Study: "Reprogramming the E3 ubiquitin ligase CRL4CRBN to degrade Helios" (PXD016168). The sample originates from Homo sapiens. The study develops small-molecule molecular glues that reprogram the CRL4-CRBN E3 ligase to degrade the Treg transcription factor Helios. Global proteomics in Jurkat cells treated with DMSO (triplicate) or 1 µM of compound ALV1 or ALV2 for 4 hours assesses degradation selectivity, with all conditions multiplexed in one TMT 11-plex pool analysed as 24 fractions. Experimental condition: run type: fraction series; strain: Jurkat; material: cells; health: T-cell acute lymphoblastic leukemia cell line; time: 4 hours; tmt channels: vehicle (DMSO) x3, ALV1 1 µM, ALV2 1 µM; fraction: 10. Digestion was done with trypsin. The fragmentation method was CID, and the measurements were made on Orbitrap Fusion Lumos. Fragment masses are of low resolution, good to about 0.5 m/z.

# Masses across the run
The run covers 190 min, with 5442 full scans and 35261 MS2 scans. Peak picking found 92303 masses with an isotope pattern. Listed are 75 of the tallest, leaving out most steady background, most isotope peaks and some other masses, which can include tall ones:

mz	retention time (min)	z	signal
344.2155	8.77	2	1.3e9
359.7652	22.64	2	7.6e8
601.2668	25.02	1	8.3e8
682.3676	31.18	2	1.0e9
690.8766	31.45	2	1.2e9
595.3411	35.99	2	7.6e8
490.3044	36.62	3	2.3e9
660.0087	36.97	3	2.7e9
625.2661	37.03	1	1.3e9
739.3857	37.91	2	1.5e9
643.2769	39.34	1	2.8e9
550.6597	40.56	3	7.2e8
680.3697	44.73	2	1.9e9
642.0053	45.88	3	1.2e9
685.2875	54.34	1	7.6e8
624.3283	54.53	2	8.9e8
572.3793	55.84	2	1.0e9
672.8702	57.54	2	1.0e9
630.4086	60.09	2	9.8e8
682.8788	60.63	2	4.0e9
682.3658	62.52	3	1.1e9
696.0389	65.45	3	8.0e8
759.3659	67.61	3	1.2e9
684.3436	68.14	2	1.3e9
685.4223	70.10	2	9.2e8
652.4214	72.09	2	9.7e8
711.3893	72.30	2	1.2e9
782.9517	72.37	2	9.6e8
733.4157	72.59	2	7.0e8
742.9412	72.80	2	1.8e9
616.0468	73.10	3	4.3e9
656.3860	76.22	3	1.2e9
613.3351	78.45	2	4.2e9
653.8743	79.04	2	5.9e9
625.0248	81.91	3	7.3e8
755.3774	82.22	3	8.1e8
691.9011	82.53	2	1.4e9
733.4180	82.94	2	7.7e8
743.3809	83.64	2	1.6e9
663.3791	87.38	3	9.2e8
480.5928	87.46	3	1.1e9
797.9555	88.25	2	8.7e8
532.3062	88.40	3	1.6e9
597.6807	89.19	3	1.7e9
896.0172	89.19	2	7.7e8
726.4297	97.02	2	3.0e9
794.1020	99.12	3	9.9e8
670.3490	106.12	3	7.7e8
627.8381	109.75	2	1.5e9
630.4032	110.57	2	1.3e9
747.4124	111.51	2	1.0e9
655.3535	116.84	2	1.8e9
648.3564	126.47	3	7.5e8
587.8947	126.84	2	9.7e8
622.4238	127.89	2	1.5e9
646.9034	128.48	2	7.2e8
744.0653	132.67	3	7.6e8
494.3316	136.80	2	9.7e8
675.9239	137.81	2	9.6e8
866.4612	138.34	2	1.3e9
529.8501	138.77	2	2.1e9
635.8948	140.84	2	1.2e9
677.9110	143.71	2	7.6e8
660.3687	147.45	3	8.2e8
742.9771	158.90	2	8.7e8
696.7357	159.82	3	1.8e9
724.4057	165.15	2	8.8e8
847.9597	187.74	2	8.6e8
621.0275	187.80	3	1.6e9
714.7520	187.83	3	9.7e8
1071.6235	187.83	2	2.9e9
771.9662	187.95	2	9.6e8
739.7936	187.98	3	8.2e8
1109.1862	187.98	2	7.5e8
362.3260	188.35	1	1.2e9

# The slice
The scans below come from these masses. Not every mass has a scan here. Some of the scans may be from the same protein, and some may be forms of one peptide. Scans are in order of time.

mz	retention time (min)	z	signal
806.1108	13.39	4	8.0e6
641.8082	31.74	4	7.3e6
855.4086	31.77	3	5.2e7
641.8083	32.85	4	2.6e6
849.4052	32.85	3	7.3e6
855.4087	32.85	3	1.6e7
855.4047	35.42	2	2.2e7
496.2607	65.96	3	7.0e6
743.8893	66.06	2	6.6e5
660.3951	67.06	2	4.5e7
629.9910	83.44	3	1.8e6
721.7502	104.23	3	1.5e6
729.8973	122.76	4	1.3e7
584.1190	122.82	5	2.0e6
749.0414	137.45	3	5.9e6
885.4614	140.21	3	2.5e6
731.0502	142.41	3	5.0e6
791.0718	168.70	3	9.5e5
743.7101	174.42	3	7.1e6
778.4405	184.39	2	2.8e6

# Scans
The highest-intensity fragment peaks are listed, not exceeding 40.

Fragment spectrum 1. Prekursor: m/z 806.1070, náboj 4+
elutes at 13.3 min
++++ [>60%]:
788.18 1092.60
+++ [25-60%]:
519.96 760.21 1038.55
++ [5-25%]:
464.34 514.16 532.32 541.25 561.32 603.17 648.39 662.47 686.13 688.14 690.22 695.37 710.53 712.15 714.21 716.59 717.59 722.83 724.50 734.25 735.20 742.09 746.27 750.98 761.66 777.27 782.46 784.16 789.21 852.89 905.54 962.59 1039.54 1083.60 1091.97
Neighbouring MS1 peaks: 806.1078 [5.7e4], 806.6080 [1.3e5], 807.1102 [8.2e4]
Proposed sequence: [TMT6plex]-QSSYSQQPYNNQGQQQN[Deamidated]M[Oxidation]ESSGSQGGR
Reliability: 20%
Other contenders: [TMT6plex]-QSSYSQQPYNN[Deamidated]QGQQQNM[Oxidation]ESSGSQGGR, 20%; [TMT6plex]-QSSYSQQPYN[Deamidated]NQGQQQNM[Oxidation]ESSGSQGGR, 15%; [TMT6plex]-QSSYSQQPYNNQGQQ[Deamidated]QNM[Oxidation]ESSGSQGGR, 5%
Source protein: TATA-binding protein-associated factor 2N (TAF15, Q92804), if the peptide is right
Fragment ions (top candidate): 561.32 -> y6 | 648.39 -> y7 | 905.54 -> y17++ | 962.59 -> y18++ | 1092.60 -> y20++ | 532.32 -> b3 | 695.37 -> b4 | 782.46 -> b5 | 1038.55 -> b7

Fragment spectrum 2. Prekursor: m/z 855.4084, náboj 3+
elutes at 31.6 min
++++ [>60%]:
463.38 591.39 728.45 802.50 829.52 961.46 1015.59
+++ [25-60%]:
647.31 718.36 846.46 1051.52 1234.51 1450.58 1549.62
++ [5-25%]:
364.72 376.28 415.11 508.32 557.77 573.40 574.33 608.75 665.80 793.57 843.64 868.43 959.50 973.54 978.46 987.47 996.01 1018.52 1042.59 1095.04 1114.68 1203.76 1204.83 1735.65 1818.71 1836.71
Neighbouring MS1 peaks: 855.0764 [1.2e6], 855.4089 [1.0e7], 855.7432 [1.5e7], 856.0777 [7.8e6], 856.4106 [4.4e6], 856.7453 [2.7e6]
Proposed sequence: [TMT6plex]-C[Carbamidomethyl]QEAQN[Deamidated]GSESEVWTHQSK[TMT6plex]
Reliability: 98%
Other contenders: -
Source protein: Protein SGT1 homolog (SUGT1, Q9Y2Z0)
Fragment ions: 376.28 -> y1 | 463.38 -> y2 | 591.39 -> y3 | 728.45 -> y4 | 364.72 -> y4++ | 829.52 -> y5 | 1015.59 -> y6 | 508.32 -> y6++ | 1114.68 -> y7 | 557.77 -> y7++ | 665.80 -> y9++ | 802.50 -> y12++ | 959.50 -> y15++ | 647.31 -> b3 | 718.36 -> b4 | 846.46 -> b5 | 961.46 -> b6 | 1018.52 -> b7 | 1234.51 -> b9 | 1450.58 -> b11 | 1549.62 -> b12 | 1735.65 -> b13 | 868.43 -> b13++ | 1836.71 -> b14 | 987.47 -> b15++ | 1051.52 -> b16++ | 1095.04 -> b17++ | 573.40 -> y3-H2O | 574.33 -> y3-NH3 | 793.57 -> y12-H2O++ | 608.75 -> b9-H2O++ | 1818.71 -> b14-H2O | 978.46 -> b15-H2O++ | 1042.59 -> b16-H2O++

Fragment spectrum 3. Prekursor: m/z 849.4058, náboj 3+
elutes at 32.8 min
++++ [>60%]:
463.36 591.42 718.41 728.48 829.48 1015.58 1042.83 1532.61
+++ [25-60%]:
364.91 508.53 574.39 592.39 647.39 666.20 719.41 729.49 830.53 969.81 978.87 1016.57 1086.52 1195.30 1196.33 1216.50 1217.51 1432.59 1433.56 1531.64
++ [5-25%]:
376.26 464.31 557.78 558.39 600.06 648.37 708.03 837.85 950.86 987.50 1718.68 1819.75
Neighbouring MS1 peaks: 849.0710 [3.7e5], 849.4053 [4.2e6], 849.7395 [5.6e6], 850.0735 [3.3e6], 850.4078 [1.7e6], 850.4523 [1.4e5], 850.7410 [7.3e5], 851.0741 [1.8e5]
Compared with scan 2, the neutral mass is about 18.01 Da lighter. Shared peaks include scan 2's y3, y4, y4++, y5, y6, y6++, y7++ and y9++. Shifted by that mass, divided by the ion's charge: scan 2's b9 to 1216.50, b11 to 1432.59, b12 to 1531.64, b15++ to 978.87, b16++ to 1042.83.
Proposed sequence: [TMT6plex]-C[Carbamidomethyl]QEAQN[Ammonia-loss]GSESEVWTHQSK[TMT6plex]
Reliability: 65%
Other contenders: [TMT6plex]-C[Carbamidomethyl]QEAQ[Ammonia-loss]NGSESEVWTHQSK[TMT6plex], 10%
Source protein: Protein SGT1 homolog (SUGT1, Q9Y2Z0), if the peptide is right
Fragment ions (top candidate): 376.26 -> y1 | 463.36 -> y2 | 591.42 -> y3 | 728.48 -> y4 | 364.91 -> y4++ | 829.48 -> y5 | 1015.58 -> y6 | 508.53 -> y6++ | 557.78 -> y7++ | 666.20 -> y9++ | 950.86 -> y15++ | 647.39 -> b3 | 718.41 -> b4 | 1216.50 -> b9 | 1432.59 -> b11 | 1531.64 -> b12 | 978.87 -> b15++ | 1042.83 -> b16++ | 574.39 -> y3-NH3 | 600.06 -> b9-H2O++ | 708.03 -> b11-H2O++ | 464.31 -> y2 isotope | 592.39 -> y3 isotope | 648.37 -> b3 isotope | 719.41 -> b4 isotope | 729.49 -> y4 isotope | 830.53 -> y5 isotope | 1016.57 -> y6 isotope | 1217.51 -> b9 isotope

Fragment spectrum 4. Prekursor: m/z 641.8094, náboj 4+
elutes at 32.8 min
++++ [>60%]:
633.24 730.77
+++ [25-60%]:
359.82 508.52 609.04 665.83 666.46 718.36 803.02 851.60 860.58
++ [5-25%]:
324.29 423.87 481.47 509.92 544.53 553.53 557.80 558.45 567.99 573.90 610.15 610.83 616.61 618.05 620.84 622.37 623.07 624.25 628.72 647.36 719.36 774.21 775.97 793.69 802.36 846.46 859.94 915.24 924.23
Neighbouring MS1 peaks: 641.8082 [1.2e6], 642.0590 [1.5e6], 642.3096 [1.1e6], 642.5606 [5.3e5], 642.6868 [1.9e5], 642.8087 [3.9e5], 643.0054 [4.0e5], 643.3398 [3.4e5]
Same neutral mass as scan 2, in a different charge state. The peaks in common include that scan's b3, b4, b5, y6++, y7++, y9++ and y12++.
Proposed sequence: [TMT6plex]-C[Carbamidomethyl]QEAQN[Deamidated]GSESEVWTHQSK[TMT6plex]
Reliability: 95%
Other contenders: -
Source protein: Protein SGT1 homolog (SUGT1, Q9Y2Z0)
Fragment ions: 508.52 -> y6++ | 557.80 -> y7++ | 622.37 -> y8++ | 665.83 -> y9++ | 730.77 -> y10++ | 774.21 -> y11++ | 802.36 -> y12++ | 859.94 -> y13++ | 573.90 -> y13+++ | 924.23 -> y14++ | 616.61 -> y14+++ | 647.36 -> b3 | 718.36 -> b4 | 846.46 -> b5 | 618.05 -> b9++ | 719.36 -> b4 isotope

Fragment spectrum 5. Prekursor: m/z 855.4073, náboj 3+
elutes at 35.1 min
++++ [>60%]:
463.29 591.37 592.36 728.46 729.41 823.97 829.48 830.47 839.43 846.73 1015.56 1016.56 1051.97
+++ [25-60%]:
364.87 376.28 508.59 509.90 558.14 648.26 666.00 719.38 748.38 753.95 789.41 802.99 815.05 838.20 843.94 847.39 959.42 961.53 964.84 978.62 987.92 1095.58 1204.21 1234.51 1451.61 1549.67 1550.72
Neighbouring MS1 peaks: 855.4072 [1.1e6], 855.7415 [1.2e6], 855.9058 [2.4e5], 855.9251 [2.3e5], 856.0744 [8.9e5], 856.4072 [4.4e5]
The same precursor as scan 2, but 3 min later. A modification may sit on another residue here, which would move the fragments between the two sites. Shared peaks include scan 2's y2, y3, y4, y4++, y5, y6, y9++ and y15++.
Proposed sequence: [TMT6plex]-C[Carbamidomethyl]Q[Deamidated]EAQNGSESEVWTHQSK[TMT6plex]
Reliability: 65%
Other contenders: [TMT6plex]-C[Carbamidomethyl]QEAQN[Deamidated]GSESEVWTHQSK[TMT6plex], 25%; [TMT6plex]-C[Carbamidomethyl]QEAQ[Deamidated]NGSESEVWTHQSK[TMT6plex], 10%
Source protein: Protein SGT1 homolog (SUGT1, Q9Y2Z0)
Fragment ions (top candidate): 376.28 -> y1 | 463.29 -> y2 | 591.37 -> y3 | 728.46 -> y4 | 364.87 -> y4++ | 829.48 -> y5 | 1015.56 -> y6 | 666.00 -> y9++ | 959.42 -> y15++ | 648.26 -> b3 | 719.38 -> b4 | 847.39 -> b5 | 961.53 -> b6 | 1234.51 -> b9 | 1549.67 -> b12 | 987.92 -> b15++ | 1550.72 -> b12 isotope

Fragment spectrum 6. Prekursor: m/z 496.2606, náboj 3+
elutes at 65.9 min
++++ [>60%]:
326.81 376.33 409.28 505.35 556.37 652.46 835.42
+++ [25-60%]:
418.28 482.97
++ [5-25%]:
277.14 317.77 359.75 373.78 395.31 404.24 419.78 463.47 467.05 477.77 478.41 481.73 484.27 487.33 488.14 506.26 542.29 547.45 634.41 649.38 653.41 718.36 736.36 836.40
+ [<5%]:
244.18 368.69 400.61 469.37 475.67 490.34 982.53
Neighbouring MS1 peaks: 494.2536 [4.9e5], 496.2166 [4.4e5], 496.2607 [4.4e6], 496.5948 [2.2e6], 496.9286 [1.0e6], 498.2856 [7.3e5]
Proposed sequence: RNC[Carbamidomethyl]FASVFEK[TMT6plex]
Reliability: 99%
Other contenders: -
Source protein: Actin-related protein 2/3 complex subunit 2 (ARPC2, O15144)
Fragment ions: 376.33 -> y1 | 505.35 -> y2 | 652.46 -> y3 | 326.81 -> y3++ | 419.78 -> y5++ | 649.38 -> b5 | 736.36 -> b6 | 368.69 -> b6++ | 835.42 -> b7 | 418.28 -> b7++ | 982.53 -> b8 | 556.37 -> b9++ | 487.33 -> y2-H2O | 634.41 -> y3-H2O | 718.36 -> b6-H2O | 359.75 -> b6-H2O++ | 409.28 -> b7-H2O++ | 482.97 -> b8-H2O++ | 547.45 -> b9-H2O++ | 490.34 -> parent-H2O+++ | 506.26 -> y2 isotope | 653.41 -> y3 isotope | 836.40 -> b7 isotope

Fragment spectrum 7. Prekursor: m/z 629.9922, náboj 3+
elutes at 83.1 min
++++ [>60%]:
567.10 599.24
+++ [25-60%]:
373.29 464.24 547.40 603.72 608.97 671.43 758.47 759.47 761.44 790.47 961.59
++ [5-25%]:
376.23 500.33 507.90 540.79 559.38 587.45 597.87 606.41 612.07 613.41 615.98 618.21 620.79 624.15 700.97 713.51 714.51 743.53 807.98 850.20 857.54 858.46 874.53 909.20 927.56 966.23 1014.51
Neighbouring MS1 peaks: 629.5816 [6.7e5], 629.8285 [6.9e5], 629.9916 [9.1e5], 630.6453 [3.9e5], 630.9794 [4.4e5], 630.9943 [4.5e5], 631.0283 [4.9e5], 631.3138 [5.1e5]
Proposed sequence: [TMT6plex]-MADLTISHC[Carbamidomethyl]AADVVR
Reliability: 99%
Other contenders: -
Source protein: Lysine-specific demethylase 6B (KDM6B, O15054)
Fragment ions: 373.29 -> y3 | 559.38 -> y5 | 790.47 -> y7 | 927.56 -> y8 | 464.24 -> y8++ | 1014.51 -> y9 | 507.90 -> y9++ | 671.43 -> y12++ | 547.40 -> b3 | 761.44 -> b5 | 874.53 -> b6 | 961.59 -> b7 | 700.97 -> b11++ | 758.47 -> b12++ | 807.98 -> b13++ | 857.54 -> b14++ | 613.41 -> y6-NH3 | 743.53 -> b5-H2O | 624.15 -> parent-H2O+++

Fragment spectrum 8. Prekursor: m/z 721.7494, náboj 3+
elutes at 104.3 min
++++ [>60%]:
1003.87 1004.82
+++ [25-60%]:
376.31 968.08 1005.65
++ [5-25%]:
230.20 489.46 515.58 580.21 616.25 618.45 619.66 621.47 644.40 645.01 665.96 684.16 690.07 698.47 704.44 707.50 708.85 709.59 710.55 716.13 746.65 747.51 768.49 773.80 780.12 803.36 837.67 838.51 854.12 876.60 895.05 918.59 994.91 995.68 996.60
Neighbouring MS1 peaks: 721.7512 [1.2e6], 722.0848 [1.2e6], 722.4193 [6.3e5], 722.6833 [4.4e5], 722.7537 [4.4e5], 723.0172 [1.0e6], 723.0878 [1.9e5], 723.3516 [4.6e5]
Proposed sequence: [TMT6plex]-VETLK[TMT6plex]EEEEELK[TMT6plex]
Reliability: 99%
Other contenders: -
Source protein: Bargin (BARGIN, Q6ZT62) (or a close relative)
Fragment ions: 376.31 -> y1 | 489.46 -> y2 | 618.45 -> y3 | 747.51 -> y4 | 876.60 -> y5 | 746.65 -> y8++ | 803.36 -> y9++ | 515.58 -> b5++ | 580.21 -> b6++ | 708.85 -> b8++ | 773.80 -> b9++ | 644.40 -> b7++ or a4 | 716.13 -> parent-H2O+++

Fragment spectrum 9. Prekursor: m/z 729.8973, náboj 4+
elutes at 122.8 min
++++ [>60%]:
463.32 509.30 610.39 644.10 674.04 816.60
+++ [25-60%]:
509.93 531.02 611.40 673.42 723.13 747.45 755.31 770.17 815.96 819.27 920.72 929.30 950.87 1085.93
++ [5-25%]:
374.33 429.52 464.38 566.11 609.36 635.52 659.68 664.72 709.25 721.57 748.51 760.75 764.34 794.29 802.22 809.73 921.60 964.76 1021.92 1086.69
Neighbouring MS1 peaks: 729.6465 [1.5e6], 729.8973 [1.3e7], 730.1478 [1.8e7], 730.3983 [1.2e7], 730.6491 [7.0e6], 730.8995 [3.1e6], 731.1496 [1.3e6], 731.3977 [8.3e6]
Proposed sequence: [TMT6plex]-MK[TMT6plex]PSDLSQVWPEANQHFSK[TMT6plex]
Reliability: 99%
Other contenders: -
Source protein: CCR4-NOT transcription complex subunit 1 (CNOT1, A5YKK6)
Fragment ions: 463.32 -> y2 | 610.39 -> y3 | 747.45 -> y4 | 374.33 -> y4++ | 531.02 -> y7++ | 644.10 -> y9++ | 950.87 -> y14++ | 509.30 -> b5++ | 566.11 -> b6++ | 609.36 -> b7++ | 673.42 -> b8++ | 723.13 -> b9++ | 815.96 -> b10++ | 929.30 -> b12++ | 964.76 -> b13++ | 1021.92 -> b14++ | 1085.93 -> b15++ | 464.38 -> y2 isotope | 611.40 -> y3 isotope | 748.51 -> y4 isotope

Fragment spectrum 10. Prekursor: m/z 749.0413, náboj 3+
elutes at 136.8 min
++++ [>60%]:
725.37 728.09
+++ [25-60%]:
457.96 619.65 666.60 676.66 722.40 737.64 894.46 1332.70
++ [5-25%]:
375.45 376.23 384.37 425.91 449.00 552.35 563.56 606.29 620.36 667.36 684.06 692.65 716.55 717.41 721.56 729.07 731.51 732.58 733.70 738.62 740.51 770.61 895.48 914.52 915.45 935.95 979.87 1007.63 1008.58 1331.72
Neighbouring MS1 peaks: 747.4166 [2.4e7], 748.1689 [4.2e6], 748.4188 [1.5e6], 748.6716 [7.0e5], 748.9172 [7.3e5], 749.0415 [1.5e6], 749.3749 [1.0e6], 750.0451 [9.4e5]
Proposed sequence: [TMT6plex]-GAGHTNM[Oxidation]PNLLNTMMELR
Reliability: 99%
Other contenders: -
Source protein: Chromodomain-helicase-DNA-binding protein 8 (CHD8, Q9HCK8)
Fragment ions: 894.46 -> y7 | 1007.63 -> y8 | 1331.72 -> y11 | 666.60 -> y11++ | 552.35 -> b4 | 384.37 -> b6++ | 914.52 -> b7 | 457.96 -> b7++ | 563.56 -> b9++ | 619.65 -> b10++ | 676.66 -> b11++ | 733.70 -> b12++ | 979.87 -> b16++ or y17++ | 895.48 -> y7 isotope | 1008.58 -> y8 isotope

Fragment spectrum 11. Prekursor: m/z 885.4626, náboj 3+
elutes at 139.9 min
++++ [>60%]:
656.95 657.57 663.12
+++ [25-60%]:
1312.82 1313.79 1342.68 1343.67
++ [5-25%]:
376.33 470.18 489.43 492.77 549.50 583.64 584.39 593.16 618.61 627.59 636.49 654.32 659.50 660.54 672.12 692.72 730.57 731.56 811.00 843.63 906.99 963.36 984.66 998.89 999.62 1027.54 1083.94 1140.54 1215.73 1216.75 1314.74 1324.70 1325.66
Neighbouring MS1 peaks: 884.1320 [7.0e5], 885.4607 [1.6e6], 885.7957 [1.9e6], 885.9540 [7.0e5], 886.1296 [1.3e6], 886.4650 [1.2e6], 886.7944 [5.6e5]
Proposed sequence: [TMT6plex]-VDHGEGC[Carbamidomethyl]LSSAPPC[Carbamidomethyl]DIAGLLK[TMT6plex]
Reliability: 99%
Other contenders: -
Source protein: Rho GTPase-activating protein 11A (ARHGAP11A, Q6P4F7) (or a close relative)
Fragment ions: 376.33 -> y1 | 489.43 -> y2 | 659.50 -> y4 | 730.57 -> y5 | 843.63 -> y6 | 1215.73 -> y9 | 1312.82 -> y10 | 656.95 -> y10++ | 692.72 -> y11++ | 984.66 -> b7 | 492.77 -> b7++ | 549.50 -> b8++ | 593.16 -> b9++ | 636.49 -> b10++ | 1342.68 -> b11 | 672.12 -> b11++ | 963.36 -> b16++ | 998.89 -> b17++ | 1083.94 -> b19++ | 1140.54 -> b20++ | 584.39 -> y3-H2O | 627.59 -> b10-H2O++ | 1324.70 -> b11-H2O | 663.12 -> b11-H2O++ | 660.54 -> y4 isotope | 731.56 -> y5 isotope | 1325.66 -> b11-H2O isotope | 1343.67 -> b11 isotope

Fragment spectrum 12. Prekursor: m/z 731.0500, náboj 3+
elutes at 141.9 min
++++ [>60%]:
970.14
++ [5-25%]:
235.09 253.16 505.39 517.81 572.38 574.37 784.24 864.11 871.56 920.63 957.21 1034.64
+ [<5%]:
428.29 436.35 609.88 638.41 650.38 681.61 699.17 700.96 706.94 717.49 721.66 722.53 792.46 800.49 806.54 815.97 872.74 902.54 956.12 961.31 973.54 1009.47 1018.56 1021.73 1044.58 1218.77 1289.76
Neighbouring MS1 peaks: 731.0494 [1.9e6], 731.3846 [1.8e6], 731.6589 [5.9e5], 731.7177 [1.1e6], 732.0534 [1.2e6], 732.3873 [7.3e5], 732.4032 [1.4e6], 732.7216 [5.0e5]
Proposed sequence: [TMT6plex]-LEEAQAYLAAGQHDLVPH
Reliability: 99%
Other contenders: -
Source protein: Bargin (BARGIN, Q6ZT62) (or a close relative)
Fragment ions: 253.16 -> y2 | 717.49 -> y6 | 902.54 -> y8 | 973.54 -> y9 | 1044.58 -> y10 | 800.49 -> b5 | 871.56 -> b6 | 1034.64 -> b7 | 1218.77 -> b9 | 609.88 -> b9++ | 1289.76 -> b10 | 806.54 -> b13++ | 864.11 -> b14++ | 920.63 -> b15++ | 970.14 -> b16++ | 1018.56 -> b17++ | 235.09 -> y2-H2O | 872.74 -> b6 isotope

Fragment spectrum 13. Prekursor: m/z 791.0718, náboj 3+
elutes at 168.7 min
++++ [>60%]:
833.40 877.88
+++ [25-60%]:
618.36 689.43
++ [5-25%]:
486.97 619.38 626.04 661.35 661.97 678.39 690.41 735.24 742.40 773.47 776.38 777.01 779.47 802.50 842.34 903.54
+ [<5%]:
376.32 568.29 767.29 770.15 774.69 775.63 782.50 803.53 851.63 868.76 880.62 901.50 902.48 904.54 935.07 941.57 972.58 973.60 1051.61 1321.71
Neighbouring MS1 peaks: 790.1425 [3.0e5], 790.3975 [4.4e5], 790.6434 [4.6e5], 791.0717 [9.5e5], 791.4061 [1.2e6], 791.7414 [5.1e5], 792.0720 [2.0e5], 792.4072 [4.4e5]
Proposed sequence: [TMT6plex]-TEELAQAYDAFTLAPASTSR
Reliability: 90%
Other contenders: -
Source protein: Lysine-specific demethylase 6B (KDM6B, O15054)
Fragment ions: 618.36 -> y6 | 689.43 -> y7 | 802.50 -> y8 | 903.54 -> y9 | 773.47 -> b5 | 901.50 -> b6 | 972.58 -> b7 | 1321.71 -> b10 | 661.35 -> b10++ | 735.24 -> b11++ | 842.34 -> b13++ | 877.88 -> b14++ | 776.38 -> b12-H2O++ | 833.40 -> b13-H2O++ | 619.38 -> y6 isotope | 690.41 -> y7 isotope | 904.54 -> y9 isotope

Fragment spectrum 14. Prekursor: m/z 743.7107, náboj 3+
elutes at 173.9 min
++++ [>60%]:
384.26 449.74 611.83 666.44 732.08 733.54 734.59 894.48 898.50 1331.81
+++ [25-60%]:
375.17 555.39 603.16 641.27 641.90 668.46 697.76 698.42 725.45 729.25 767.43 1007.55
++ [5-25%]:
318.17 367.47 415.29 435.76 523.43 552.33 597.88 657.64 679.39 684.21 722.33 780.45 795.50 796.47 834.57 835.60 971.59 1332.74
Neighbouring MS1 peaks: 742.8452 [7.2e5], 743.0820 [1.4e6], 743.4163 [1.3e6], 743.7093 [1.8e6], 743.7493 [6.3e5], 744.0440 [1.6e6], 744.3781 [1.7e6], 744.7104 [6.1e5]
Against scan 10, the neutral mass is about 15.99 Da lighter. Recurring here: scan 10's b4, b6++, y7, y8, y11 and y11++. Shifted by that mass, divided by the ion's charge: scan 10's b7 to 898.50, b7++ to 449.74, b9++ to 555.39, b10++ to 611.83, b11++ to 668.46.
Proposed sequence: [TMT6plex]-GAGHTNMPNLLNTMMELR
Reliability: 99%
Other contenders: -
Source protein: Chromodomain-helicase-DNA-binding protein 8 (CHD8, Q9HCK8)
Fragment ions: 679.39 -> y5 | 780.45 -> y6 | 894.48 -> y7 | 1007.55 -> y8 | 1331.81 -> y11 | 666.44 -> y11++ | 732.08 -> y12++ | 415.29 -> b3 | 552.33 -> b4 | 767.43 -> b6 | 384.26 -> b6++ | 898.50 -> b7 | 449.74 -> b7++ | 555.39 -> b9++ | 611.83 -> b10++ | 668.46 -> b11++ | 725.45 -> b12++ | 971.59 -> b16++ | 657.64 -> y11-H2O++ | 1332.74 -> y11 isotope

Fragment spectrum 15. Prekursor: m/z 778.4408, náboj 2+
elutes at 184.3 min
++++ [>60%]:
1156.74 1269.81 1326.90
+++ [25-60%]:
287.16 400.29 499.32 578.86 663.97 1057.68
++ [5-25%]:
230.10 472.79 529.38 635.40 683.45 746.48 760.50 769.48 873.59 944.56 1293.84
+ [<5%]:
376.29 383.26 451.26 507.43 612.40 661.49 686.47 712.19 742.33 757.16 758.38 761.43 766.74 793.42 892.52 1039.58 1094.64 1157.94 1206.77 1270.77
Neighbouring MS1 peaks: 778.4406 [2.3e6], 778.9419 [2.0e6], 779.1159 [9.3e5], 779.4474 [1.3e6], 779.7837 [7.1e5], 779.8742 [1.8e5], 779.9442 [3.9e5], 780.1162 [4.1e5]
Proposed sequence: [TMT6plex]-MTPSNIAIVLGPN
Reliability: 99%
Other contenders: -
Source protein: Bargin (BARGIN, Q6ZT62) (or a close relative)
Fragment ions: 230.10 -> y2 | 287.16 -> y3 | 400.29 -> y4 | 499.32 -> y5 | 612.40 -> y6 | 683.45 -> y7 | 1094.64 -> y11 | 760.50 -> b5 | 873.59 -> b6 | 944.56 -> b7 | 1057.68 -> b8 | 1156.74 -> b9 | 1269.81 -> b10 | 1326.90 -> b11 | 383.26 -> y4-NH3 | 892.52 -> y9-H2O | 1039.58 -> b8-H2O | 769.48 -> parent-H2O++ | 761.43 -> b5 isotope | 1157.94 -> b9 isotope | 1270.77 -> b10 isotope

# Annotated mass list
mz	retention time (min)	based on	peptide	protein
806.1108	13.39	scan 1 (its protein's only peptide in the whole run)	[TMT6plex]-QSSYSQQPYNNQGQQQN[Deamidated]M[Oxidation]ESSGSQGGR (only a guess)	TAF15, if the peptide is right (rests on one peptide)
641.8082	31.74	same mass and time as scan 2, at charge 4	[TMT6plex]-C[Carbamidomethyl]QEAQN[Deamidated]GSESEVWTHQSK[TMT6plex]	SUGT1
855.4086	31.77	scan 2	[TMT6plex]-C[Carbamidomethyl]QEAQN[Deamidated]GSESEVWTHQSK[TMT6plex]	SUGT1
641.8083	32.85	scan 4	[TMT6plex]-C[Carbamidomethyl]QEAQN[Deamidated]GSESEVWTHQSK[TMT6plex]	SUGT1
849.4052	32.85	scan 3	[TMT6plex]-C[Carbamidomethyl]QEAQN[Ammonia-loss]GSESEVWTHQSK[TMT6plex] (uncertain)	SUGT1, if the peptide is right
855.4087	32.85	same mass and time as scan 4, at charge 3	[TMT6plex]-C[Carbamidomethyl]QEAQN[Deamidated]GSESEVWTHQSK[TMT6plex]	SUGT1
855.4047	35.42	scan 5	[TMT6plex]-C[Carbamidomethyl]Q[Deamidated]EAQNGSESEVWTHQSK[TMT6plex] (site uncertain)	SUGT1
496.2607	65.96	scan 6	RNC[Carbamidomethyl]FASVFEK[TMT6plex]	ARPC2
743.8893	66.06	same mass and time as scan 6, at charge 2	RNC[Carbamidomethyl]FASVFEK[TMT6plex]	ARPC2
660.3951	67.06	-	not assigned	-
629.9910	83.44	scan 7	[TMT6plex]-MADLTISHC[Carbamidomethyl]AADVVR	KDM6B
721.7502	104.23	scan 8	[TMT6plex]-VETLK[TMT6plex]EEEEELK[TMT6plex]	BARGIN (or a close relative)
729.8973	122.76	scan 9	[TMT6plex]-MK[TMT6plex]PSDLSQVWPEANQHFSK[TMT6plex]	CNOT1
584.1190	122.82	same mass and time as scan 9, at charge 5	[TMT6plex]-MK[TMT6plex]PSDLSQVWPEANQHFSK[TMT6plex]	CNOT1
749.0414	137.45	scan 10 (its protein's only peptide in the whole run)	[TMT6plex]-GAGHTNM[Oxidation]PNLLNTMMELR	CHD8 (rests on one peptide)
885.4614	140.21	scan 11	[TMT6plex]-VDHGEGC[Carbamidomethyl]LSSAPPC[Carbamidomethyl]DIAGLLK[TMT6plex]	ARHGAP11A (or a close relative)
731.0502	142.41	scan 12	[TMT6plex]-LEEAQAYLAAGQHDLVPH	BARGIN (or a close relative)
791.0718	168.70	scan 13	[TMT6plex]-TEELAQAYDAFTLAPASTSR	KDM6B
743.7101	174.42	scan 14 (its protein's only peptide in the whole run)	[TMT6plex]-GAGHTNMPNLLNTMMELR	CHD8 (rests on one peptide)
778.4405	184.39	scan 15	[TMT6plex]-MTPSNIAIVLGPN	BARGIN (or a close relative)

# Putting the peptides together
- Scans 7 and 13: 2 peptides of Lysine-specific demethylase 6B (KDM6B, O15054). These scans cover residues 1130-1144 and 1624-1643 of its 1643 residues.
- Scans 8, 12 and 15: 3 peptides of Bargin (BARGIN, Q6ZT62). These scans cover residues 196-207, 426-438 and 645-662 of its 677 residues. Each could also come from a close relative.